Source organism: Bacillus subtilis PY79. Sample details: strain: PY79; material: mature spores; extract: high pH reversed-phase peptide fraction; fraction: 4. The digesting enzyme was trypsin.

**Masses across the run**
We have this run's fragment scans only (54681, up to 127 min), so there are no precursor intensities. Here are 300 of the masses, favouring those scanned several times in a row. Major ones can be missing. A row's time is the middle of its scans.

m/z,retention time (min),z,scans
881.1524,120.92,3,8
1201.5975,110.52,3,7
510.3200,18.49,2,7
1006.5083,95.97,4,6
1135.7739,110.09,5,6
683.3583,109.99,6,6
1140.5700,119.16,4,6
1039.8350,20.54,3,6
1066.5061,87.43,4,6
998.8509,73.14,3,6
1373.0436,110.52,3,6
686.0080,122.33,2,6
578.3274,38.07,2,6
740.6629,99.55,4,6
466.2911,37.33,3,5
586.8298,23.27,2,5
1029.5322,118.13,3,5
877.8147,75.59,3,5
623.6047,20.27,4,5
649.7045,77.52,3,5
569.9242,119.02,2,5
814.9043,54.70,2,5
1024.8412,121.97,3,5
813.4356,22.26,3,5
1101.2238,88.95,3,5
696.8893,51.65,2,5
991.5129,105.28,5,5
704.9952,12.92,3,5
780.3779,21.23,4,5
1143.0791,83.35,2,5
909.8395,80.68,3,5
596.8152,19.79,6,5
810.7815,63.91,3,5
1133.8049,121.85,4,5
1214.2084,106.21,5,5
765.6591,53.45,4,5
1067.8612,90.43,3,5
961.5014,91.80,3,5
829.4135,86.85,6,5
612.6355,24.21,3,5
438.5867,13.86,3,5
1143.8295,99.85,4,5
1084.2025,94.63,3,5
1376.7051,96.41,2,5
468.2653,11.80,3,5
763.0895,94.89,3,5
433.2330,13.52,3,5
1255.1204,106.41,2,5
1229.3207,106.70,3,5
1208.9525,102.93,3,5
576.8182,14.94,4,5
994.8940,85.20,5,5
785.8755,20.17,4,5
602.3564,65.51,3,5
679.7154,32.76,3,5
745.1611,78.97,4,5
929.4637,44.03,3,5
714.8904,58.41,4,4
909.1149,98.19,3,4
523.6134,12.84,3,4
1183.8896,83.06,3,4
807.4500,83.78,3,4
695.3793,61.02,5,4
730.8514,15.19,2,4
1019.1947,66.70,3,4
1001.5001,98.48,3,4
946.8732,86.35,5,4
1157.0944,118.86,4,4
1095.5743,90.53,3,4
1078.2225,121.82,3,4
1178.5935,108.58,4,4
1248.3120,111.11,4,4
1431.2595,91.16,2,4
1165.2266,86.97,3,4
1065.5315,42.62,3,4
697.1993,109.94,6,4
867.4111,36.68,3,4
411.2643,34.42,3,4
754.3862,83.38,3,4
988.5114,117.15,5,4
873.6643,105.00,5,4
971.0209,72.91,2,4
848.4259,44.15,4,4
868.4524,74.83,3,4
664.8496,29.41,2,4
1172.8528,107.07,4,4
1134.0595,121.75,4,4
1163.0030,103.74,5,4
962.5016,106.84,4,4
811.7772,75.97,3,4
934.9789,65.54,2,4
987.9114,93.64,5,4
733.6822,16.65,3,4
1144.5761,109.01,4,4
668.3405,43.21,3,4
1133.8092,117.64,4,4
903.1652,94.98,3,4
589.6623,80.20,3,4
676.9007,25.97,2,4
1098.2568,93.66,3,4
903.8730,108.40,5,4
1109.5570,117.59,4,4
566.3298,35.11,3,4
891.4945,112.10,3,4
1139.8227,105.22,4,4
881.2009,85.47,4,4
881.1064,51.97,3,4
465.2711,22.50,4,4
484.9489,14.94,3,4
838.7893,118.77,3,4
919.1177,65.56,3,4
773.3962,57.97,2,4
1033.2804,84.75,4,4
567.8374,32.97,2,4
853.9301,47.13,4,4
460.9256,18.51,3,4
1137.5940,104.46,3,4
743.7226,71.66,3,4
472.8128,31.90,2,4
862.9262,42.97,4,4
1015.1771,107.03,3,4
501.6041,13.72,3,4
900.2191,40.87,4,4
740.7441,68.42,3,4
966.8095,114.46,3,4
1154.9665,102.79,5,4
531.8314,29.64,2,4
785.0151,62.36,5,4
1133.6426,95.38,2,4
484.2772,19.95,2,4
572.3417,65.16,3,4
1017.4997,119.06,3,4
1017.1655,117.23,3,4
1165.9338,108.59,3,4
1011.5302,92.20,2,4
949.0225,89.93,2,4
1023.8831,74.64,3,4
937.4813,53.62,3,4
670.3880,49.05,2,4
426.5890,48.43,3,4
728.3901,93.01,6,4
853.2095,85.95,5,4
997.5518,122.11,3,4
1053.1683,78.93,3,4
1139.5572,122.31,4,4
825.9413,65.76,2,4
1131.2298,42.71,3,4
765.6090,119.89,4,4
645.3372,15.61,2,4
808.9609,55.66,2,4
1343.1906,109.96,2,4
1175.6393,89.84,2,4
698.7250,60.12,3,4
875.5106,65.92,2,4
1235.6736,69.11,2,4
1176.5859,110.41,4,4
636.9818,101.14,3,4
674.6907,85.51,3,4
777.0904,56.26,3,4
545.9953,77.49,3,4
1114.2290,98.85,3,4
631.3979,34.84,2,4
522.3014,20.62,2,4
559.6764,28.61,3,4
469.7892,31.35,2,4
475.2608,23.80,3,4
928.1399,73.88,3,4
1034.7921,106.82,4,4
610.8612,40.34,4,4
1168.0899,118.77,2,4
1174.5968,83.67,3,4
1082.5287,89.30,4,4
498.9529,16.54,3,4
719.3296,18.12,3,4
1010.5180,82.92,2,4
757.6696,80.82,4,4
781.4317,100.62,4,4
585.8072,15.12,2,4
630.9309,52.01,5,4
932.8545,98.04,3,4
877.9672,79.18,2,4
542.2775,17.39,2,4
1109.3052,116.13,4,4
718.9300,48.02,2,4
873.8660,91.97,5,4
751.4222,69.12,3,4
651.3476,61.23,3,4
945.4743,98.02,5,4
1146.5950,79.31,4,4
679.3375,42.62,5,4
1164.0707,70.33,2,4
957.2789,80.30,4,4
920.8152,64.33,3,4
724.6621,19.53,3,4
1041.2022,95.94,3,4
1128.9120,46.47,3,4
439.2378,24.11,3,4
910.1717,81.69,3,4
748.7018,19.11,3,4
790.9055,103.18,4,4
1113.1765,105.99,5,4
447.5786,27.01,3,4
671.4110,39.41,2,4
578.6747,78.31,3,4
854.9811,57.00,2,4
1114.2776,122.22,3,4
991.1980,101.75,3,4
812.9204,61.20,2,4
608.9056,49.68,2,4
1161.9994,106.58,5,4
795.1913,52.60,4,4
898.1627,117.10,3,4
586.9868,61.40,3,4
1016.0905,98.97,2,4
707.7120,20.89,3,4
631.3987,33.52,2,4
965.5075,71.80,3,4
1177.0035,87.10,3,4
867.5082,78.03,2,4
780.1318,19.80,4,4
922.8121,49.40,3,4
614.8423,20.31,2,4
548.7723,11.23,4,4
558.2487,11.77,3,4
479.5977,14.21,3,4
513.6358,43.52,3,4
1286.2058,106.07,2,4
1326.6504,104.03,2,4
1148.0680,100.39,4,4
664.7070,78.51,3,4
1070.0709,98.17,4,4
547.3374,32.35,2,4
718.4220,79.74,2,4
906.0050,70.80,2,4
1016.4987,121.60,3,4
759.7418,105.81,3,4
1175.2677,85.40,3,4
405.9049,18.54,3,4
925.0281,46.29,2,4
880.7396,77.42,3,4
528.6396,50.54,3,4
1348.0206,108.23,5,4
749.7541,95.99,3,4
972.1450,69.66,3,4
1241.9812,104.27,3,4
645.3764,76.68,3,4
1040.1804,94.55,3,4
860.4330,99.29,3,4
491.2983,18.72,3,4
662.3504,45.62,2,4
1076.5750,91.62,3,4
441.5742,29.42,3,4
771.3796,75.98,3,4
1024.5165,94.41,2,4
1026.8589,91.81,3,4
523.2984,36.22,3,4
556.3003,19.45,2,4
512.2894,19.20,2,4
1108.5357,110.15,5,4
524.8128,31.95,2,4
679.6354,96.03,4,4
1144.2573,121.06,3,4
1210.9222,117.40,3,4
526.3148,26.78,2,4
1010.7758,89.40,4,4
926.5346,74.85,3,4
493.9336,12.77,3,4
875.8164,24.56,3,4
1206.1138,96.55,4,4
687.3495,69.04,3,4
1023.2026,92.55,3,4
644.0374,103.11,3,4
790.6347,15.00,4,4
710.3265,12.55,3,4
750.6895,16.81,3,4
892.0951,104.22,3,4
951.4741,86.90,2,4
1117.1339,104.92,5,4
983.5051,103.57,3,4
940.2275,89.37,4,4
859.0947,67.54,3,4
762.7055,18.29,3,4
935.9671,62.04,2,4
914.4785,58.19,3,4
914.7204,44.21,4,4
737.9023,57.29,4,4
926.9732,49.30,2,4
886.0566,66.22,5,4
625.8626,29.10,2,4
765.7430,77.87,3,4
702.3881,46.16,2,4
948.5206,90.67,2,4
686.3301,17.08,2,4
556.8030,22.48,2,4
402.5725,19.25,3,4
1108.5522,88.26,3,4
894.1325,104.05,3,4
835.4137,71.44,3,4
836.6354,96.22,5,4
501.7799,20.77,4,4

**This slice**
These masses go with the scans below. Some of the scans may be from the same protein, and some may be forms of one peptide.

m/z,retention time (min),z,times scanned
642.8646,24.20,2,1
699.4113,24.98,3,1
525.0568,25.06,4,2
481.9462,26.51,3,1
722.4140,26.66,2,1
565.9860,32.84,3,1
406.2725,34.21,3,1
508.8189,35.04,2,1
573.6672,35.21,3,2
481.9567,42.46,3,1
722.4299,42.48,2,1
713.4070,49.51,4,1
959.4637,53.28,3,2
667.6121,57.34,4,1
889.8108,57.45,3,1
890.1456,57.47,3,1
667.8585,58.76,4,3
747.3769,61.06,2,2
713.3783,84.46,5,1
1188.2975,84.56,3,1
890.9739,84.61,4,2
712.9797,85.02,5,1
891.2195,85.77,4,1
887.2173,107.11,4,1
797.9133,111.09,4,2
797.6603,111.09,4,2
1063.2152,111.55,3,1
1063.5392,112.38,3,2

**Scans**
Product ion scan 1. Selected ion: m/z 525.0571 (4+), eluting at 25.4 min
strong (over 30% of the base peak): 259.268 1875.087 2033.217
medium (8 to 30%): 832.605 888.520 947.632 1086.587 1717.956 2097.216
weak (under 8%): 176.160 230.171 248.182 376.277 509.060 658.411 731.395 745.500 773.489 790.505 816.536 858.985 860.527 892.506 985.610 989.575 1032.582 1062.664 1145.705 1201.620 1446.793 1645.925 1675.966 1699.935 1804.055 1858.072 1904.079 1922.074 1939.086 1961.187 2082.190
Annotated peaks:
376.28,y1 +K(tmt)
832.61,y3 +VK(tmt)
947.63,y4 +D
1062.66,y5 +N(deam)
773.49,b3 +(tmt)-K(tmt)GE
888.52,b4 +D
1446.79,y9-CH4SO
1086.59,b6-CH4SO
1201.62,b7-CH4SO
745.50,a3
860.53,a4
509.06,prec-CH4SO++++
2097.22,prec
230.17,intact tag
Call: (tmt)-K(tmt)GEDM(ox)N(deam)DVK(tmt)K(tmt)
Est. probability: 85%
Alternative assignments: nothing close
Protein: D-alanyl-D-alanine carboxypeptidase DacF (dacF, P38422)

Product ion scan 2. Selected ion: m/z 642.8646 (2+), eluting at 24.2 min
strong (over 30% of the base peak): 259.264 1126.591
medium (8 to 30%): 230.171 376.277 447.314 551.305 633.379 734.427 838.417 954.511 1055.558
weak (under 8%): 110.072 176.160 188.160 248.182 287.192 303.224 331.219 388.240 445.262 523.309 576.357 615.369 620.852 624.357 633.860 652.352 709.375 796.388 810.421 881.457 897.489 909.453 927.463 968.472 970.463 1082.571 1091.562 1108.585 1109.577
Annotated peaks:
376.28,y1 +K(tmt)
447.31,y2 +A
576.36,y3 +E
633.38,y4 +G
734.43,y5 +T
897.49,y6 +Y
954.51,y7 +G
331.22,b1 +(tmt)-T
388.24,b2 +G
551.31,b3 +Y
652.35,b4 +T
709.38,b5 +G
838.42,b6 +E
909.45,b7 +A
615.37,y4-H2O
303.22,a1
523.31,a3
624.36,a4
810.42,a6
881.46,a7
633.86,prec-H2O++
230.17,intact tag
Call: (tmt)-TGYTGEAK(tmt)
Est. probability: 99%
Alternative assignments: nothing close
Protein: D-alanyl-D-alanine carboxypeptidase DacF (dacF, P38422)

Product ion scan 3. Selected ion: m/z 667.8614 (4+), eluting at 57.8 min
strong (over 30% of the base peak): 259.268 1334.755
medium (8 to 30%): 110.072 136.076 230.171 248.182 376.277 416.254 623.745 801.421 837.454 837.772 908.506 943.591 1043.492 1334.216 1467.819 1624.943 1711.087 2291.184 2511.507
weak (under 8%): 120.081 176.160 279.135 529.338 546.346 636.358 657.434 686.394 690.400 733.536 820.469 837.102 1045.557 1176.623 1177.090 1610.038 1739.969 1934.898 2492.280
Annotated peaks:
376.28,y1 +K(tmt)
733.54,y2 +K(tmt)
1624.94,y9
1739.97,y10 +D
2291.18,y15
636.36,b4
1043.49,b7 +YED
1934.90,b14
1334.22,prec++
120.08,imm. F
136.08,imm. Y
230.17,intact tag
Call: (tmt)-FTGTYEDYLRENTDK(tmt)K(tmt) picked at isotope +1
Est. probability: 85%
Alternative assignments: nothing close
Protein: D-alanyl-D-alanine carboxypeptidase DacF (dacF, P38422)

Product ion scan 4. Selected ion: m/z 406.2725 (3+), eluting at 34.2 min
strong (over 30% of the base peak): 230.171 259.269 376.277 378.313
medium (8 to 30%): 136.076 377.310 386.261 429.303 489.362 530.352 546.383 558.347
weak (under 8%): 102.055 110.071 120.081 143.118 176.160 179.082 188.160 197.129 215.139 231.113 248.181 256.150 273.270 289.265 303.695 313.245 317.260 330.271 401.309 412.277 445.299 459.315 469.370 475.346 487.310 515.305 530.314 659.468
Annotated peaks:
376.28,y1 +K(tmt)
489.36,y2 +L
546.38,y3 +G
659.47,y4 +L
429.30,b2 +AK(tmt)
558.35,b3 +E
412.28,b2-NH3
401.31,a2
530.35,a3
102.06,imm. E
230.17,intact tag
Call: AK(tmt)ELGLK(tmt)
Est. probability: 99%
Alternative assignments: nothing close
Protein: D-alanyl-D-alanine carboxypeptidase DacF (dacF, P38422) (or a close relative)

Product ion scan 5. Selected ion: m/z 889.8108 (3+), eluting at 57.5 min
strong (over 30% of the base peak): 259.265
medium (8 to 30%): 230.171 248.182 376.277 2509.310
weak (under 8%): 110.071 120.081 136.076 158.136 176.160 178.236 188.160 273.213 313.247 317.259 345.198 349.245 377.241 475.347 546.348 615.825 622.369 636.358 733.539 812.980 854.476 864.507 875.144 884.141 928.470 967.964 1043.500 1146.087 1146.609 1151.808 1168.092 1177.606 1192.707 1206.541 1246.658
Annotated peaks:
376.28,y1 +K(tmt)
733.54,y2 +K(tmt)
1192.71,y6
812.98,y9++ +YLR
1146.09,y15++
377.24,b1 +(tmt)-F
636.36,b4 +TGT
928.47,b6 +YE
1043.50,b7 +D
1206.54,b8 +Y
967.96,b14++
1146.61,b15++ +K(tmt)
349.25,a1
884.14,prec-NH3+++
120.08,imm. F
136.08,imm. Y
230.17,intact tag
Call: (tmt)-FTGTYEDYLRENTDK(tmt)K(tmt)
Est. probability: 99%
Alternative assignments: nothing close
Protein: D-alanyl-D-alanine carboxypeptidase DacF (dacF, P38422)

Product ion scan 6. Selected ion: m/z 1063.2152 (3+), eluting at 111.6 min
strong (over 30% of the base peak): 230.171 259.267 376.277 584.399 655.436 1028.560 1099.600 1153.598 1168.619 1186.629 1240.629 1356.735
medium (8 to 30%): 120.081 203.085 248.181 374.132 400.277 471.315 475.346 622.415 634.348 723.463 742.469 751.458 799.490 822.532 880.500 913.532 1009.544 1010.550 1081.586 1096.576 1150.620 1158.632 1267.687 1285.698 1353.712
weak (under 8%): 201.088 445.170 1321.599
Annotated peaks:
376.28,y1 +K(tmt)
475.35,y2 +V
622.42,y3 +F
751.46,y4 +E
880.50,y5 +E
1009.54,y6 +E
1096.58,y7 +S
1153.60,y8 +G
1240.63,y9 +S
1353.71,y10 +I
400.28,b2 +(tmt)-GI
471.32,b3 +A
584.40,b4 +I
655.44,b5 +A
742.47,b6 +S
799.49,b7 +G
913.53,b8 +N
1028.56,b9 +D
1099.60,b10 +A
1186.63,b11 +S
1285.70,b12 +V
1356.74,b13 +A
1010.55,b9-H2O
1081.59,b10-H2O
1168.62,b11-H2O
1267.69,b12-H2O
1158.63,a11
201.09,AE internal
203.09,AM internal
374.13,SGND internal
120.08,imm. F
230.17,intact tag
Call: (tmt)-GIAIASGNDASVAMAEFISGSEEEFVK(tmt)
Est. probability: 99%
Alternative assignments: nothing close
Protein: D-alanyl-D-alanine carboxypeptidase DacF (dacF, P38422)

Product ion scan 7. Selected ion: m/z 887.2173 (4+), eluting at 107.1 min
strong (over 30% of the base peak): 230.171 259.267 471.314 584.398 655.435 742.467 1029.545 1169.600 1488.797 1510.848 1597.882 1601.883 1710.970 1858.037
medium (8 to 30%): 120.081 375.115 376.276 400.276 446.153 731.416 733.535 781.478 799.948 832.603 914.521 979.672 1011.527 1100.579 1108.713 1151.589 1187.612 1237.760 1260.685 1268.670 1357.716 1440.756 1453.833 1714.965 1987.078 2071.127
Against scan 6, the neutral mass is about 358.22 Da heavier. The peaks in common include that scan's b2, b3, b4, b5, b6 and y1.
Annotated peaks:
376.28,y1 +K(tmt)
733.54,y2 +K(tmt)
832.60,y3 +V
979.67,y4 +F
1108.71,y5 +E
1237.76,y6 +E
1453.83,y8 +SE
1510.85,y9 +G
1597.88,y10 +S
1710.97,y11 +I
1858.04,y12 +F
1987.08,y13 +E
400.28,b2 +(tmt)-GI
471.31,b3 +A
584.40,b4 +I
655.44,b5 +A
742.47,b6 +S
914.52,b8 +GN(deam)
1029.55,b9 +D
1100.58,b10 +A
1187.61,b11 +S
1357.72,b13 +VA
781.48,b7-H2O
1011.53,b9-H2O
1169.60,b11-H2O
1268.67,b12-H2O
375.12,SGN(deam)D internal
120.08,imm. F
230.17,intact tag
Call: (tmt)-GIAIASGN(deam)DASVAMAEFISGSEEEFVK(tmt)K(tmt)
Est. probability: 99%
Alternative assignments: nothing close
Protein: D-alanyl-D-alanine carboxypeptidase DacF (dacF, P38422)

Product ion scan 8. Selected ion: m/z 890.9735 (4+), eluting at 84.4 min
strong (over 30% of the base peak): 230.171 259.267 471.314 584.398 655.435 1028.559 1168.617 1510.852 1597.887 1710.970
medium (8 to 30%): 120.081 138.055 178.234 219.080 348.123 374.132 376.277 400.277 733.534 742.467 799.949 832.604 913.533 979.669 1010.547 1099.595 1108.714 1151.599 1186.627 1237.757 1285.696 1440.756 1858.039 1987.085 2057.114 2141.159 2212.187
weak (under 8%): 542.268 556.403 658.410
Relative to scan 7, the neutral mass is about 15.02 Da heavier. Recurring here: that scan's y4, y5, y6, y9, y10, y11, y12 and y13.
Annotated peaks:
376.28,y1 +K(tmt)
733.53,y2 +K(tmt)
832.60,y3 +V
979.67,y4 +F
1108.71,y5 +E
1237.76,y6 +E
1510.85,y9 +GSE
1597.89,y10 +S
1710.97,y11 +I
1858.04,y12 +F
1987.09,y13 +E
400.28,b2 +(tmt)-GI
471.31,b3 +A
584.40,b4 +I
655.44,b5 +A
742.47,b6 +S
913.53,b8 +GN
1028.56,b9 +D
1099.60,b10 +A
1186.63,b11 +S
1285.70,b12 +V
2141.16,y15-CH4SO
2212.19,y16-CH4SO
1010.55,b9-H2O
1168.62,b11-H2O
556.40,a4
219.08,AM(ox) internal
348.12,M(ox)AE internal
374.13,SGND internal
120.08,imm. F
230.17,intact tag
Call: (tmt)-GIAIASGNDASVAM(ox)AEFISGSEEEFVK(tmt)K(tmt)
Est. probability: 99%
Alternative assignments: nothing close
Protein: D-alanyl-D-alanine carboxypeptidase DacF (dacF, P38422)

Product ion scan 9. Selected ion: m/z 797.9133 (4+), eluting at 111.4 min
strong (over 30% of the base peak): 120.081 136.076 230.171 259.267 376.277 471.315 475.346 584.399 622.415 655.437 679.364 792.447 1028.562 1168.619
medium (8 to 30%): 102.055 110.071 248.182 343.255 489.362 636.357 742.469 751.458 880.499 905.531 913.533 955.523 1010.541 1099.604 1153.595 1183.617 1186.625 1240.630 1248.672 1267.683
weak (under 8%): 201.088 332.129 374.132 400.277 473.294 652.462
Annotated peaks:
376.28,y1 +K(tmt)
475.35,y2 +V
622.42,y3 +F
751.46,y4 +E
880.50,y5 +E
1153.60,y8 +GSE
1240.63,y9 +S
400.28,b2 +(tmt)-GI
471.32,b3 +A
584.40,b4 +I
655.44,b5 +A
742.47,b6 +S
913.53,b8 +GN
1028.56,b9 +D
1099.60,b10 +A
1186.63,b11 +S
1010.54,b9-H2O
1168.62,b11-H2O
1267.68,b12-H2O
201.09,AE internal
332.13,MAE internal
374.13,SGND internal
102.06,imm. E
120.08,imm. F
230.17,intact tag
Call: (tmt)-GIAIASGNDASVAMAEFISGSEEEFVK(tmt) picked at isotope +1
Est. probability: 99%
Alternative assignments: nothing close
Protein: D-alanyl-D-alanine carboxypeptidase DacF (dacF, P38422)

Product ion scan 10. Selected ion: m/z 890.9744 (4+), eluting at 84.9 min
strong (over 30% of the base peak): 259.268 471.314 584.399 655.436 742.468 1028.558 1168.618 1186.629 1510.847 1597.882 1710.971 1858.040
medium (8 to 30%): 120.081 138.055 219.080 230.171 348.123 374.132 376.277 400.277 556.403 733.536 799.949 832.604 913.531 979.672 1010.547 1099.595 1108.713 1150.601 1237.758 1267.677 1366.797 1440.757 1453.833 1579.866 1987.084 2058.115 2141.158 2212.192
The same precursor as scan 8. Recurring here: that scan's y4, y5, y6, y9, y10, y11, y12 and y13.
Annotated peaks:
376.28,y1 +K(tmt)
733.54,y2 +K(tmt)
832.60,y3 +V
979.67,y4 +F
1108.71,y5 +E
1237.76,y6 +E
1366.80,y7 +E
1453.83,y8 +S
1510.85,y9 +G
1597.88,y10 +S
1710.97,y11 +I
1858.04,y12 +F
1987.08,y13 +E
2058.12,y14 +A
400.28,b2 +(tmt)-GI
471.31,b3 +A
584.40,b4 +I
655.44,b5 +A
742.47,b6 +S
913.53,b8 +GN
1028.56,b9 +D
1099.60,b10 +A
1186.63,b11 +S
1579.87,y10-H2O
2141.16,y15-CH4SO
2212.19,y16-CH4SO
1010.55,b9-H2O
1168.62,b11-H2O
1267.68,b12-H2O
556.40,a4
219.08,AM(ox) internal
348.12,M(ox)AE internal
374.13,SGND internal
120.08,imm. F
230.17,intact tag
Call: (tmt)-GIAIASGNDASVAM(ox)AEFISGSEEEFVK(tmt)K(tmt)
Est. probability: 99%
Alternative assignments: nothing close
Protein: D-alanyl-D-alanine carboxypeptidase DacF (dacF, P38422)

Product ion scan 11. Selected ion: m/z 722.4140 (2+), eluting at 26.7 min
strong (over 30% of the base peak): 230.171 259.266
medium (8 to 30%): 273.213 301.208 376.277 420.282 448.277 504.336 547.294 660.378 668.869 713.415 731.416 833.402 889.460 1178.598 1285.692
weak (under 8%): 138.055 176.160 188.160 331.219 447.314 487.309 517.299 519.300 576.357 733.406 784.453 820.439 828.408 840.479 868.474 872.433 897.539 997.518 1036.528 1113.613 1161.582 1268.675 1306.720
Annotated peaks:
376.28,y1 +K(tmt)
447.31,y2 +A
576.36,y3 +E
713.42,y4 +H
784.45,y5 +A
897.54,y6 +L
1113.61,y8 +SE
331.22,b1 +(tmt)-T
547.29,b3 +SE
660.38,b4 +L
731.42,b5 +A
868.47,b6 +H
997.52,b7 +E
519.30,a3
840.48,a6
230.17,intact tag
Call: (tmt)-TSELAHEAK(tmt)
Est. probability: 99%
Alternative assignments: nothing close
Protein: D-alanyl-D-alanine carboxypeptidase DacF (dacF, P38422)

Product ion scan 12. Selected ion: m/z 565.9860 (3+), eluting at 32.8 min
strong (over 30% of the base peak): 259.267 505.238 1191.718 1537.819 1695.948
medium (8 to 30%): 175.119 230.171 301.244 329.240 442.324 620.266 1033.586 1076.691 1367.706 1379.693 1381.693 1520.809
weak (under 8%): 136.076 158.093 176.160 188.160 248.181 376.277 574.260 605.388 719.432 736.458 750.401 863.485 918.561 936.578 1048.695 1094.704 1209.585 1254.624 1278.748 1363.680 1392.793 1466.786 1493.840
Annotated peaks:
175.12,y1 +R
505.24,y4 +SNE
620.27,y5 +N(deam)
1254.62,y8 +YNK(tmt)
1367.71,y9 +L
329.24,b1 +(tmt)-V
442.32,b2 +L
605.39,b3 +Y
719.43,b4 +N
1076.69,b5 +K(tmt)
1191.72,b6 +N(deam)
1278.75,b7 +S
1392.79,b8 +N
158.09,y1-NH3
301.24,a1
1048.70,a5
1695.95,prec
750.40,YNK(tmt)N(deam) internal
136.08,imm. Y
230.17,intact tag
Call: (tmt)-VLYNK(tmt)N(deam)SNER
Est. probability: 99%
Alternative assignments: nothing close
Protein: D-alanyl-D-alanine carboxypeptidase DacF (dacF, P38422)

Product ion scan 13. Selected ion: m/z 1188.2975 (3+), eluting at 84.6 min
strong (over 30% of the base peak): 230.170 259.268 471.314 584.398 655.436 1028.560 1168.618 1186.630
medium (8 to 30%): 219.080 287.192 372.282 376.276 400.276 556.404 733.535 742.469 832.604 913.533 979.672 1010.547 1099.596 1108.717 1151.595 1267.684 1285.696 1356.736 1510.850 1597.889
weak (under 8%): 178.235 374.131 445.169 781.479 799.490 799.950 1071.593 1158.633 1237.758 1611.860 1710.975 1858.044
Annotated peaks:
376.28,y1 +K(tmt)
733.54,y2 +K(tmt)
832.60,y3 +V
979.67,y4 +F
1108.72,y5 +E
1237.76,y6 +E
1510.85,y9 +GSE
1597.89,y10 +S
1710.98,y11 +I
1858.04,y12 +F
287.19,b1 +(tmt)-G
400.28,b2 +I
471.31,b3 +A
584.40,b4 +I
655.44,b5 +A
742.47,b6 +S
799.49,b7 +G
913.53,b8 +N
1028.56,b9 +D
1099.60,b10 +A
1186.63,b11 +S
1285.70,b12 +V
1356.74,b13 +A
781.48,b7-H2O
1010.55,b9-H2O
1168.62,b11-H2O
1267.68,b12-H2O
372.28,a2
556.40,a4
1158.63,a11
219.08,AM(ox) internal
374.13,SGND internal
230.17,intact tag
Call: (tmt)-GIAIASGNDASVAM(ox)AEFISGSEEEFVK(tmt)K(tmt) picked at isotope +2
Est. probability: 99%
Alternative assignments: nothing close
Protein: D-alanyl-D-alanine carboxypeptidase DacF (dacF, P38422)

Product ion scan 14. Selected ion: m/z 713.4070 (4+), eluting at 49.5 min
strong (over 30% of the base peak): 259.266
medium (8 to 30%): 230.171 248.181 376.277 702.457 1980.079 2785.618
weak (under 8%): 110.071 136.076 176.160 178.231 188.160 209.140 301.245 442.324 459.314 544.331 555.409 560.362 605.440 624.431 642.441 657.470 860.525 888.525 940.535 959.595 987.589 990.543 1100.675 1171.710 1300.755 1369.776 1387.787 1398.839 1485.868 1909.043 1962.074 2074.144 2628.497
Annotated peaks:
376.28,y1 +K(tmt)
702.46,b2 +(tmt)-K(tmt)D
888.53,b4 +GE
987.59,b5 +V
1100.68,b6 +L
1171.71,b7 +A
1300.76,b8 +E
1387.79,b9 +S
459.31,y2-CH4SO
1398.84,y9-CH4SO
1485.87,y10-CH4SO
1369.78,b9-H2O
860.53,a4
959.60,a5
230.17,intact tag
Call: (tmt)-K(tmt)DGEVLAESPVAAK(tmt)EDM(ox)K(tmt) picked at isotope +1
Est. probability: 90%
Alternative assignments: nothing close
Protein: D-alanyl-D-alanine carboxypeptidase DacF (dacF, P38422)

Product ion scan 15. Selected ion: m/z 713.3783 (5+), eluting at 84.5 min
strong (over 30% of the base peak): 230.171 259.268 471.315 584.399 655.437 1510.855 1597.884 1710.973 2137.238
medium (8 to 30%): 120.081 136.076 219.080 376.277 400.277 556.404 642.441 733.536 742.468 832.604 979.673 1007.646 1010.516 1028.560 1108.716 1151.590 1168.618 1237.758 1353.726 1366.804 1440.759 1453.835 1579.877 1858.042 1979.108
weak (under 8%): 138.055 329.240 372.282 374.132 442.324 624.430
Annotated peaks:
376.28,y1 +K(tmt)
733.54,y2 +K(tmt)
832.60,y3 +V
979.67,y4 +F
1108.72,y5 +E
1237.76,y6 +E
1366.80,y7 +E
1453.84,y8 +S
1510.86,y9 +G
1597.88,y10 +S
1710.97,y11 +I
1858.04,y12 +F
400.28,b2 +(tmt)-GI
471.32,b3 +A
584.40,b4 +I
655.44,b5 +A
742.47,b6 +S
1028.56,b9 +GND
1579.88,y10-H2O
1168.62,b11-H2O
372.28,a2
556.40,a4
219.08,AM(ox) internal
374.13,SGND internal
120.08,imm. F
230.17,intact tag
Call: (tmt)-GIAIASGNDASVAM(ox)AEFISGSEEEFVK(tmt)K(tmt) picked at isotope +2
Est. probability: 98%
Alternative assignments: nothing close
Protein: D-alanyl-D-alanine carboxypeptidase DacF (dacF, P38422)

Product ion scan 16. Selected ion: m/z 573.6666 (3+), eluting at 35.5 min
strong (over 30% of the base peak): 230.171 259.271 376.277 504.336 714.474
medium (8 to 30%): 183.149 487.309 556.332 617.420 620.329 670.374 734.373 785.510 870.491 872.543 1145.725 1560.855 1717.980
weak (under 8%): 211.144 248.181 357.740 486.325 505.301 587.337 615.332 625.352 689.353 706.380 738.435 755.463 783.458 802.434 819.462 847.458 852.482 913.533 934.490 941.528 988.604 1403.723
Annotated peaks:
376.28,y1 +K(tmt)
504.34,y2 +Q
617.42,y3 +I
714.47,y4 +P
357.74,y4++
785.51,y5 +A
872.54,y6 +S
505.30,b2 +M(ox)K(tmt)
620.33,b3 +D
734.37,b4 +N
847.46,b5 +I
934.49,b6 +S
486.33,y2-H2O
487.31,y2-NH3
556.33,b3-CH4SO
670.37,b4-CH4SO
783.46,b5-CH4SO
870.49,b6-CH4SO
941.53,b7-CH4SO
706.38,a4
819.46,a5
183.15,PI-CO internal
211.14,PI internal
587.34,K(tmt)DN internal
230.17,intact tag
Call: M(ox)K(tmt)DNISAPIQK(tmt)
Est. probability: 99%
Alternative assignments: nothing close
Protein: D-alanyl-D-alanine carboxypeptidase DacF (dacF, P38422)

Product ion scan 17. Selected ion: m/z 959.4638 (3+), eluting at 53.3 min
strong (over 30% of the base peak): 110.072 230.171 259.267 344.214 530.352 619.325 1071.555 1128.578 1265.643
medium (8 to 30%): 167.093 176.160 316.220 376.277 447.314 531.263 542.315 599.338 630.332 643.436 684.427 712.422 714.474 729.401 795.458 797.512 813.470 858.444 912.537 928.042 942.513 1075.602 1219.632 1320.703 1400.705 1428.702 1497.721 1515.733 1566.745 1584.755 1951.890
Annotated peaks:
376.28,y1 +K(tmt)
447.31,y2 +A
344.21,b1 +(tmt)-N
542.32,b3 +PT
599.34,b4 +G
712.42,b5 +L
813.47,b6 +T
942.51,b7 +E
1071.56,b8 +E
1128.58,b9 +G
1265.64,b10 +H
1428.70,b11 +Y
1515.73,b12 +S
1951.89,b16
530.35,y3-CH4SO
643.44,y4-CH4SO
714.47,y5-CH4SO
795.46,b6-H2O
1497.72,b12-H2O
1584.76,b13-H2O
316.22,a1
684.43,a5
1400.71,a11
110.07,imm. H
230.17,intact tag
Call: (tmt)-NPTGLTEEGHYSSAYDM(ox)AIM(ox)AK(tmt)
Est. probability: 99%
Alternative assignments: nothing close
Protein: D-alanyl-D-alanine carboxypeptidase DacF (dacF, P38422)

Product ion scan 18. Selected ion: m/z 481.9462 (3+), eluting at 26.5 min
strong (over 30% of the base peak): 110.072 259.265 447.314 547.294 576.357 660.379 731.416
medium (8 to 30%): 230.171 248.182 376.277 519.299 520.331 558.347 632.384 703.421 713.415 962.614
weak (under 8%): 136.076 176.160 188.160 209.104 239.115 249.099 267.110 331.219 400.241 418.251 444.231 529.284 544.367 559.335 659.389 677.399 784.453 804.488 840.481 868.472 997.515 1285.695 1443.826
The same neutral mass as scan 11, at another charge and at about the same time. The peaks in common include scan 11's b5, b6, b7, y1, y2, y3, y4 and y5.
Annotated peaks:
376.28,y1 +K(tmt)
447.31,y2 +A
576.36,y3 +E
713.42,y4 +H
784.45,y5 +A
331.22,b1 +(tmt)-T
418.25,b2 +S
547.29,b3 +E
660.38,b4 +L
731.42,b5 +A
868.47,b6 +H
997.52,b7 +E
558.35,y3-H2O
559.34,y3-NH3
400.24,b2-H2O
529.28,b3-H2O
519.30,a3
632.38,a4
703.42,a5
840.48,a6
1443.83,prec
209.10,AH internal
239.12,HE-CO internal
249.10,HE-H2O internal
267.11,HE internal
110.07,imm. H
230.17,intact tag
Call: (tmt)-TSELAHEAK(tmt)
Est. probability: 99%
Alternative assignments: nothing close
Protein: D-alanyl-D-alanine carboxypeptidase DacF (dacF, P38422)

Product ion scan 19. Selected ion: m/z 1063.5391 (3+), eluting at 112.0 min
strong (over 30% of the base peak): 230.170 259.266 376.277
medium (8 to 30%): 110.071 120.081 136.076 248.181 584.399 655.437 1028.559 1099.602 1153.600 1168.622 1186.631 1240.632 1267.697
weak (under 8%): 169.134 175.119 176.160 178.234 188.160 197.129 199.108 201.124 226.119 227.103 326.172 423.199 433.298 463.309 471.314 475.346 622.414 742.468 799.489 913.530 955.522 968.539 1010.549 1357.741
Annotated peaks:
376.28,y1 +K(tmt)
475.35,y2 +V
622.41,y3 +F
1153.60,y8
1240.63,y9 +S
471.31,b3 +(tmt)-GIA
584.40,b4 +I
655.44,b5 +A
742.47,b6 +S
799.49,b7 +G
913.53,b8 +N
1028.56,b9 +D
1099.60,b10 +A
1186.63,b11 +S
1010.55,b9-H2O
1168.62,b11-H2O
1267.70,b12-H2O
201.12,IS internal
120.08,imm. F
230.17,intact tag
Call: (tmt)-GIAIASGNDASVAMAEFISGSEEEFVK(tmt) picked at isotope +1
Est. probability: 40%
Alternative assignments: nothing close
Protein: D-alanyl-D-alanine carboxypeptidase DacF (dacF, P38422), if the peptide is right

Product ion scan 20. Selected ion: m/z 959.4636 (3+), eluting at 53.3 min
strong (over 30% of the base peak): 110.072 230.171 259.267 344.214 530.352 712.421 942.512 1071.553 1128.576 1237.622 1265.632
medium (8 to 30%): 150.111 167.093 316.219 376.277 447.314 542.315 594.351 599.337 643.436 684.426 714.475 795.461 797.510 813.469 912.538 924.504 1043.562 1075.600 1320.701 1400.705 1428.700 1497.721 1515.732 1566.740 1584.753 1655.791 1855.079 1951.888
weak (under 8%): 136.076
The same precursor as scan 17 and at about the same time. Shared peaks include scan 17's b8, b9, b10, b11, b12, b16, y1 and y2.
Annotated peaks:
376.28,y1 +K(tmt)
447.31,y2 +A
594.35,y3 +M(ox)
344.21,b1 +(tmt)-N
542.32,b3 +PT
599.34,b4 +G
712.42,b5 +L
813.47,b6 +T
942.51,b7 +E
1071.55,b8 +E
1128.58,b9 +G
1265.63,b10 +H
1428.70,b11 +Y
1515.73,b12 +S
1951.89,b16
530.35,y3-CH4SO
643.44,y4-CH4SO
714.48,y5-CH4SO
795.46,b6-H2O
924.50,b7-H2O
1497.72,b12-H2O
1584.75,b13-H2O
1655.79,b14-H2O
316.22,a1
684.43,a5
1043.56,a8
1400.71,a11
110.07,imm. H
136.08,imm. Y
230.17,intact tag
Call: (tmt)-NPTGLTEEGHYSSAYDM(ox)AIM(ox)AK(tmt)
Est. probability: 99%
Alternative assignments: nothing close
Protein: D-alanyl-D-alanine carboxypeptidase DacF (dacF, P38422)

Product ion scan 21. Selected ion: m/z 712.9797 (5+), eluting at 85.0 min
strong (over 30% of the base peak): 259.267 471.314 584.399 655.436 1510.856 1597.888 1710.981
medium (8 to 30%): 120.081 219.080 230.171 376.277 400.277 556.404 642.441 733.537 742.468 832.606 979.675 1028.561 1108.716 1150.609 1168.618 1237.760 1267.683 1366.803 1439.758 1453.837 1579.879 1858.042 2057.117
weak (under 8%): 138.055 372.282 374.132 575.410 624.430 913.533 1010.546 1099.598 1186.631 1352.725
Same neutral mass as scan 8, at another charge. Recurring here: scan 8's y3, y4, y5, y6, y9, y10, y11 and y12.
Annotated peaks:
376.28,y1 +K(tmt)
733.54,y2 +K(tmt)
832.61,y3 +V
979.68,y4 +F
1108.72,y5 +E
1237.76,y6 +E
1366.80,y7 +E
1453.84,y8 +S
1510.86,y9 +G
1597.89,y10 +S
1710.98,y11 +I
1858.04,y12 +F
400.28,b2 +(tmt)-GI
471.31,b3 +A
584.40,b4 +I
655.44,b5 +A
742.47,b6 +S
913.53,b8 +GN
1028.56,b9 +D
1099.60,b10 +A
1186.63,b11 +S
1579.88,y10-H2O
1010.55,b9-H2O
1168.62,b11-H2O
1267.68,b12-H2O
372.28,a2
556.40,a4
219.08,AM(ox) internal
374.13,SGND internal
120.08,imm. F
230.17,intact tag
Call: (tmt)-GIAIASGNDASVAM(ox)AEFISGSEEEFVK(tmt)K(tmt)
Est. probability: 99%
Alternative assignments: nothing close
Protein: D-alanyl-D-alanine carboxypeptidase DacF (dacF, P38422)

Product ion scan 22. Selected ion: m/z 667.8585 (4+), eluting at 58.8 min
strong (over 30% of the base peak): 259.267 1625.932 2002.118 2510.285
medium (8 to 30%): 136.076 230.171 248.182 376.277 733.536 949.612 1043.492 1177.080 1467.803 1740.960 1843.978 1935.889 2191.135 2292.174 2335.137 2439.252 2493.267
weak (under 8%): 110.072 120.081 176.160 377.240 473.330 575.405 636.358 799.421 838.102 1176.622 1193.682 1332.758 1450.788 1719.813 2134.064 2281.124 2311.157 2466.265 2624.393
Relative to scan 5, the neutral mass is about 0.99 Da heavier. Shared peaks include that scan's b1, b4, b7, y1 and y2. Shifted by that mass: that scan's y6 to 1193.68.
Annotated peaks:
376.28,y1 +K(tmt)
733.54,y2 +K(tmt)
949.61,y4 +TD
1193.68,y6 +EN(deam)
1625.93,y9 +YLR
1740.96,y10 +D
2191.14,y14
2292.17,y15 +T
377.24,b1 +(tmt)-F
636.36,b4 +TGT
799.42,b5 +Y
1043.49,b7 +ED
1719.81,b12
1935.89,b14 +TD
1332.76,y7-NH3
120.08,imm. F
136.08,imm. Y
230.17,intact tag
Call: (tmt)-FTGTYEDYLREN(deam)TDK(tmt)K(tmt)
Est. probability: 98%
Alternative assignments: nothing close
Protein: D-alanyl-D-alanine carboxypeptidase DacF (dacF, P38422)

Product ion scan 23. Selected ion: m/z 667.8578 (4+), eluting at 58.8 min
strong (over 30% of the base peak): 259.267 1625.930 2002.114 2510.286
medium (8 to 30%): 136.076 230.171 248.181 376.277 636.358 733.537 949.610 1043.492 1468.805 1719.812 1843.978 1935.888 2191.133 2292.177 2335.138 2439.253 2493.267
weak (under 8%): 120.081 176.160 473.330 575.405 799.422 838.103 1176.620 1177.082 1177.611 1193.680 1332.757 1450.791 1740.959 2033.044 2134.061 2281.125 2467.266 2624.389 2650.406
Same precursor as scan 22 and at about the same time. The peaks in common include that scan's y1, y2, y4, y6, y9, y10, y14 and y15.
Annotated peaks:
376.28,y1 +K(tmt)
733.54,y2 +K(tmt)
949.61,y4 +TD
1193.68,y6 +EN(deam)
1625.93,y9 +YLR
1740.96,y10 +D
2191.13,y14
2292.18,y15 +T
636.36,b4
799.42,b5 +Y
1043.49,b7 +ED
1719.81,b12
1935.89,b14 +TD
1332.76,y7-NH3
120.08,imm. F
136.08,imm. Y
230.17,intact tag
Call: (tmt)-FTGTYEDYLREN(deam)TDK(tmt)K(tmt)
Est. probability: 98%
Alternative assignments: nothing close
Protein: D-alanyl-D-alanine carboxypeptidase DacF (dacF, P38422)

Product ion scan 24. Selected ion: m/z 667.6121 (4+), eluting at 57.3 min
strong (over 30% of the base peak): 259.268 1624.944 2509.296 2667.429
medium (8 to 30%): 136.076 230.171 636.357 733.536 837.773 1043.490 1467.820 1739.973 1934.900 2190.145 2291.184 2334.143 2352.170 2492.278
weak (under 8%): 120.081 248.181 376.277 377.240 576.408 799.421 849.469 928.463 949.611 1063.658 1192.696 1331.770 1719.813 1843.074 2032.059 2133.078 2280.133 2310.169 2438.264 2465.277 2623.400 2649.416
Same neutral mass as scan 5, in a different charge state and at about the same time. Shared peaks include that scan's b1, b4, b6, b7, y1, y2 and y6.
Annotated peaks:
376.28,y1 +K(tmt)
733.54,y2 +K(tmt)
949.61,y4 +TD
1063.66,y5 +N
1192.70,y6 +E
1624.94,y9 +YLR
1739.97,y10 +D
2190.15,y14
2291.18,y15 +T
377.24,b1 +(tmt)-F
636.36,b4 +TGT
799.42,b5 +Y
928.46,b6 +E
1043.49,b7 +D
1934.90,b14
1331.77,y7-NH3
2667.43,prec
120.08,imm. F
136.08,imm. Y
230.17,intact tag
Call: (tmt)-FTGTYEDYLRENTDK(tmt)K(tmt)
Est. probability: 99%
Alternative assignments: nothing close
Protein: D-alanyl-D-alanine carboxypeptidase DacF (dacF, P38422)

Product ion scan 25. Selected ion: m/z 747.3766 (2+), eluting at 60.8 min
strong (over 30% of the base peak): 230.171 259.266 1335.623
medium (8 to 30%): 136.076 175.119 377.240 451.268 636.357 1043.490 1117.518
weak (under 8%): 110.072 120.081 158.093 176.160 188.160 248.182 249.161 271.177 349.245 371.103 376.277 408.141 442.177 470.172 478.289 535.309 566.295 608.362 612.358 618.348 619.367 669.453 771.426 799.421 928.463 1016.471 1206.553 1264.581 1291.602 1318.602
Against scan 5, this peptide measures about 1173.67 Da lighter. The peaks in common include that scan's b1, b4, b6, b7 and b8.
Annotated peaks:
175.12,y1 +R
451.27,y3 +YL
566.30,y4 +D
1016.47,y8
1117.52,y9 +T
377.24,b1 +(tmt)-F
478.29,b2 +T
535.31,b3 +G
636.36,b4 +T
799.42,b5 +Y
928.46,b6 +E
1043.49,b7 +D
1206.55,b8 +Y
158.09,y1-NH3
271.18,y2-NH3
618.35,b4-H2O
349.25,a1
608.36,a4
771.43,a5
408.14,YED internal
120.08,imm. F
136.08,imm. Y
230.17,intact tag
Call: (tmt)-FTGTYEDYLR
Est. probability: 99%
Alternative assignments: nothing close
Protein: D-alanyl-D-alanine carboxypeptidase DacF (dacF, P38422)

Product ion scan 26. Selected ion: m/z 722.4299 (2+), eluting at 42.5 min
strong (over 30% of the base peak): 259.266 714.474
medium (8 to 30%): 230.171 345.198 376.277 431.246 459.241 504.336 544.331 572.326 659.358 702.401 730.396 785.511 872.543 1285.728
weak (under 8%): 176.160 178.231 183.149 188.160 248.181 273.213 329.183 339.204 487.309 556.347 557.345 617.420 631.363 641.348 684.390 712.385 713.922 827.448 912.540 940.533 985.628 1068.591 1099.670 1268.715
Compared with scan 16, this peptide measures about 275.13 Da lighter. The peaks in common include that scan's y1, y2, y3, y4, y5 and y6. Moved by the same mass: scan 16's b3 to 345.20 (b1 here), b4 to 459.24 (b2 here), b5 to 572.33 (b3 here), b6 to 659.36 (b4 here).
Annotated peaks:
376.28,y1 +K(tmt)
504.34,y2 +Q
617.42,y3 +I
714.47,y4 +P
785.51,y5 +A
872.54,y6 +S
985.63,y7 +I
1099.67,y8 +N
345.20,b1 +(tmt)-D
459.24,b2 +N
572.33,b3 +I
659.36,b4 +S
730.40,b5 +A
827.45,b6 +P
940.53,b7 +I
1068.59,b8 +Q
487.31,y2-NH3
641.35,b4-H2O
712.39,b5-H2O
431.25,a2
544.33,a3
631.36,a4
702.40,a5
912.54,a7
713.92,prec-NH3++
339.20,PIQ internal
230.17,intact tag
Call: (tmt)-DNISAPIQK(tmt)
Est. probability: 99%
Alternative assignments: nothing close
Protein: D-alanyl-D-alanine carboxypeptidase DacF (dacF, P38422)

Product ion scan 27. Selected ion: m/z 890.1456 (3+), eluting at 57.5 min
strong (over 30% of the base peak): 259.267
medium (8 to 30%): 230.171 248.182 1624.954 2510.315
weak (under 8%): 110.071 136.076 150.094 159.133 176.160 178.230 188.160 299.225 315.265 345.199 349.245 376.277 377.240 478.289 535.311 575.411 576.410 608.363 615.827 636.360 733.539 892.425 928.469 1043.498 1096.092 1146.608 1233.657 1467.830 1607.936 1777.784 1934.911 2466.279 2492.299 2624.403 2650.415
Annotated peaks:
376.28,y1 +K(tmt)
733.54,y2 +K(tmt)
1624.95,y9
377.24,b1 +(tmt)-F
478.29,b2 +T
535.31,b3 +G
636.36,b4 +T
928.47,b6 +YE
1043.50,b7 +D
1934.91,b14
1607.94,y9-NH3
349.25,a1
608.36,a4
136.08,imm. Y
230.17,intact tag
Call: (tmt)-FTGTYEDYLRENTDK(tmt)K(tmt) picked at isotope +1
Est. probability: 99%
Alternative assignments: nothing close
Protein: D-alanyl-D-alanine carboxypeptidase DacF (dacF, P38422)

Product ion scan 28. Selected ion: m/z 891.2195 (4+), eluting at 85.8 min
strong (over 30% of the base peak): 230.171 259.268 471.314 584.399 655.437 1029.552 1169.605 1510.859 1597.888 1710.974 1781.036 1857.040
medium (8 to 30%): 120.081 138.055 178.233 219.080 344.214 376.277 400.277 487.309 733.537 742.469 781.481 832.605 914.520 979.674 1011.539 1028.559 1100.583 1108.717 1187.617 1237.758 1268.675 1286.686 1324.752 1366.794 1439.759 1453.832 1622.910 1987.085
Relative to scan 10, this peptide measures about 0.98 Da heavier. The peaks in common include scan 10's y5, y6, y7, y8, y9, y10, y11 and y13. Shifted by that mass: scan 10's b8 to 914.52, b9 to 1029.55, b10 to 1100.58, b11 to 1187.62.
Annotated peaks:
376.28,y1 +K(tmt)
733.54,y2 +K(tmt)
832.61,y3 +V
979.67,y4 +F
1108.72,y5 +E
1237.76,y6 +E
1366.79,y7 +E
1453.83,y8 +S
1510.86,y9 +G
1597.89,y10 +S
1710.97,y11 +I
1987.09,y13 +EF
400.28,b2 +(tmt)-GI
471.31,b3 +A
584.40,b4 +I
655.44,b5 +A
742.47,b6 +S
914.52,b8 +GN(deam)
1029.55,b9 +D
1100.58,b10 +A
1187.62,b11 +S
1286.69,b12 +V
781.48,b7-H2O
1011.54,b9-H2O
1169.61,b11-H2O
1268.68,b12-H2O
219.08,AM(ox) internal
120.08,imm. F
230.17,intact tag
Call: (tmt)-GIAIASGN(deam)DASVAM(ox)AEFISGSEEEFVK(tmt)K(tmt)
Est. probability: 98%
Alternative assignments: nothing close
Protein: D-alanyl-D-alanine carboxypeptidase DacF (dacF, P38422)

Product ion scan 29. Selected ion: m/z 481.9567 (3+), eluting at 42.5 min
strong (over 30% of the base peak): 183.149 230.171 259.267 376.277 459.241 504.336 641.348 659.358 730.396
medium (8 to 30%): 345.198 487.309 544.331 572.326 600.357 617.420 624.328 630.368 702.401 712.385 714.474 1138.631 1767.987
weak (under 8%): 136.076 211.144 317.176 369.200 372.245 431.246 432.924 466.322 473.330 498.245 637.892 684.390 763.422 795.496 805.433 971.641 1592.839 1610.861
The same neutral mass as scan 26, in a different charge state and at about the same time. Recurring here: scan 26's b2, b3, b4, b5, y1, y2, y3 and y4.
Annotated peaks:
376.28,y1 +K(tmt)
504.34,y2 +Q
617.42,y3 +I
714.47,y4 +P
345.20,b1 +(tmt)-D
459.24,b2 +N
572.33,b3 +I
659.36,b4 +S
730.40,b5 +A
487.31,y2-NH3
641.35,b4-H2O
712.39,b5-H2O
431.25,a2
544.33,a3
702.40,a5
183.15,PI-CO internal
211.14,PI internal
230.17,intact tag
Call: (tmt)-DNISAPIQK(tmt)
Est. probability: 99%
Alternative assignments: nothing close
Protein: D-alanyl-D-alanine carboxypeptidase DacF (dacF, P38422)
Likely interfering peptide: (tmt)-AAIDYAIEHGR/3 at m/z 482.26, with y3 369.20, b2 372.25, y4 498.25, b4 600.36, b5 763.42

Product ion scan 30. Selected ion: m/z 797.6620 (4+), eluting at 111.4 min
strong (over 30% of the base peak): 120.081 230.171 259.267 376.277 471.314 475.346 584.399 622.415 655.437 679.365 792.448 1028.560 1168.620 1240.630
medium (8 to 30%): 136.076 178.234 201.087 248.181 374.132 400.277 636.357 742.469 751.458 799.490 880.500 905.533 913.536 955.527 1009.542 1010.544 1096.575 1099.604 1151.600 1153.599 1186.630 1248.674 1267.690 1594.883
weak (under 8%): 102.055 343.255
Same neutral mass as scan 6, at another charge and at about the same time. Shared peaks include that scan's y2, y3, y4, y5, y6, y7, y8 and y9.
Annotated peaks:
376.28,y1 +K(tmt)
475.35,y2 +V
622.42,y3 +F
751.46,y4 +E
880.50,y5 +E
1009.54,y6 +E
1096.58,y7 +S
1153.60,y8 +G
1240.63,y9 +S
400.28,b2 +(tmt)-GI
471.31,b3 +A
584.40,b4 +I
655.44,b5 +A
742.47,b6 +S
799.49,b7 +G
913.54,b8 +N
1028.56,b9 +D
1099.60,b10 +A
1186.63,b11 +S
1010.54,b9-H2O
1168.62,b11-H2O
1267.69,b12-H2O
201.09,AE internal
374.13,SGND internal
102.06,imm. E
120.08,imm. F
230.17,intact tag
Call: (tmt)-GIAIASGNDASVAMAEFISGSEEEFVK(tmt)
Est. probability: 99%
Alternative assignments: nothing close
Protein: D-alanyl-D-alanine carboxypeptidase DacF (dacF, P38422)

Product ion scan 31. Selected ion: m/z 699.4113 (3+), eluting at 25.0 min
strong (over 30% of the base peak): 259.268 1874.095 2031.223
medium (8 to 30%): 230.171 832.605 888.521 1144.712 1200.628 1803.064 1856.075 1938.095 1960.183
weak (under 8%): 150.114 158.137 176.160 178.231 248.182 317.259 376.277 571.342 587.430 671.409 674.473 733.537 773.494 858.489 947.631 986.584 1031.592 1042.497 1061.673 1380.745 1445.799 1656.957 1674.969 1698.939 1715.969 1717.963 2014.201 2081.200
Against scan 1, this peptide measures about 0.99 Da lighter. Shared peaks include that scan's b3, b4, y1, y3 and y4. Shifted by that mass: that scan's y5 to 1061.67.
Annotated peaks:
376.28,y1 +K(tmt)
733.54,y2 +K(tmt)
832.61,y3 +V
947.63,y4 +D
1061.67,y5 +N
587.43,b1 +(tmt)-K(tmt)
773.49,b3 +GE
888.52,b4 +D
1144.71,y6-CH4SO
1445.80,y9-CH4SO
1200.63,b7-CH4SO
1656.96,b9-CH4SO
230.17,intact tag
Call: (tmt)-K(tmt)GEDM(ox)NDVK(tmt)K(tmt)
Est. probability: 90%
Alternative assignments: nothing close
Protein: D-alanyl-D-alanine carboxypeptidase DacF (dacF, P38422)

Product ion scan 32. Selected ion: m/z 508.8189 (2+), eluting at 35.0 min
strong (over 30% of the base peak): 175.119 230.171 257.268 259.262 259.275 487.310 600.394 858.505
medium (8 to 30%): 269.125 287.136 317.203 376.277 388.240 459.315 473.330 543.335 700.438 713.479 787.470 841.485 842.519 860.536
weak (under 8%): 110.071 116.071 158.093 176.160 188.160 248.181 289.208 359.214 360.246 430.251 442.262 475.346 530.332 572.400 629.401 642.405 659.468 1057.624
Annotated peaks:
175.12,y1 +R
530.33,y4 +LIE
629.40,y5 +V
700.44,y6 +A
317.20,b1 +(tmt)-S
388.24,b2 +A
487.31,b3 +V
600.39,b4 +L
713.48,b5 +I
842.52,b6 +E
158.09,y1-NH3
287.14,y2-NH3
289.21,a1
360.25,a2
459.32,a3
572.40,a4
230.17,intact tag
Call: (tmt)-SAVLIER
Est. probability: 99%
Alternative assignments: nothing close
Protein: D-alanyl-D-alanine carboxypeptidase DacF (dacF, P38422)

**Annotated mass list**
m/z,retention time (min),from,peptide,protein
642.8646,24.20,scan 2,(tmt)-TGYTGEAK(tmt),dacF
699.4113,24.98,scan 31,(tmt)-K(tmt)GEDM(ox)NDVK(tmt)K(tmt),dacF
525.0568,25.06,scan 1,(tmt)-K(tmt)GEDM(ox)N(deam)DVK(tmt)K(tmt),dacF
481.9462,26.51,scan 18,(tmt)-TSELAHEAK(tmt),dacF
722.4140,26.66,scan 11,(tmt)-TSELAHEAK(tmt),dacF
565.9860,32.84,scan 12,(tmt)-VLYNK(tmt)N(deam)SNER,dacF
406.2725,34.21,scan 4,AK(tmt)ELGLK(tmt),dacF (or a close relative)
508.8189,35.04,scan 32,(tmt)-SAVLIER,dacF
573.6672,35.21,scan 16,M(ox)K(tmt)DNISAPIQK(tmt),dacF
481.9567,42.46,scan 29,(tmt)-DNISAPIQK(tmt),dacF
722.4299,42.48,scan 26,(tmt)-DNISAPIQK(tmt),dacF
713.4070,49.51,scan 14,(tmt)-K(tmt)DGEVLAESPVAAK(tmt)EDM(ox)K(tmt) picked at isotope +1,dacF
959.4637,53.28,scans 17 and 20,(tmt)-NPTGLTEEGHYSSAYDM(ox)AIM(ox)AK(tmt),dacF
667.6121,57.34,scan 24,(tmt)-FTGTYEDYLRENTDK(tmt)K(tmt),dacF
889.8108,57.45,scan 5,(tmt)-FTGTYEDYLRENTDK(tmt)K(tmt),dacF
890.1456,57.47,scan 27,(tmt)-FTGTYEDYLRENTDK(tmt)K(tmt) picked at isotope +1,dacF
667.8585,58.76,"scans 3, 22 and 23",(tmt)-FTGTYEDYLREN(deam)TDK(tmt)K(tmt),dacF
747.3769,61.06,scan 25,(tmt)-FTGTYEDYLR,dacF
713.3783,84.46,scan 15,(tmt)-GIAIASGNDASVAM(ox)AEFISGSEEEFVK(tmt)K(tmt) picked at isotope +2,dacF
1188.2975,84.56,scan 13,(tmt)-GIAIASGNDASVAM(ox)AEFISGSEEEFVK(tmt)K(tmt) picked at isotope +2,dacF
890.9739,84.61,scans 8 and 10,(tmt)-GIAIASGNDASVAM(ox)AEFISGSEEEFVK(tmt)K(tmt),dacF
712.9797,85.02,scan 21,(tmt)-GIAIASGNDASVAM(ox)AEFISGSEEEFVK(tmt)K(tmt),dacF
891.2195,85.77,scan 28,(tmt)-GIAIASGN(deam)DASVAM(ox)AEFISGSEEEFVK(tmt)K(tmt),dacF
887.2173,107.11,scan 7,(tmt)-GIAIASGN(deam)DASVAMAEFISGSEEEFVK(tmt)K(tmt),dacF
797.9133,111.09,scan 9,(tmt)-GIAIASGNDASVAMAEFISGSEEEFVK(tmt) picked at isotope +1,dacF
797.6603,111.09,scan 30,(tmt)-GIAIASGNDASVAMAEFISGSEEEFVK(tmt),dacF
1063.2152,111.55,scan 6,(tmt)-GIAIASGNDASVAMAEFISGSEEEFVK(tmt),dacF
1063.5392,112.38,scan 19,(tmt)-GIAIASGNDASVAMAEFISGSEEEFVK(tmt) picked at isotope +1 (only a guess),"dacF, if the peptide is right"

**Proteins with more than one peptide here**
- Scans 1, 2, 3, 4, 5, 6, 7, 8, 9, 10, 11, 12, 13, 14, 15, 16, 17, 18, 20, 21, 22, 23, 24, 25, 26, 27, 28, 29, 30, 31 and 32: 14 peptides of D-alanyl-D-alanine carboxypeptidase DacF (dacF, P38422). These scans cover residues 30-45, 50-59, 119-146, 151-157, 163-184, 195-210, 231-238, 319-328, 332-342 and 353-370 of its 389 residues. 1 of the peptides could also come from a close relative. Scan 19 may belong here too.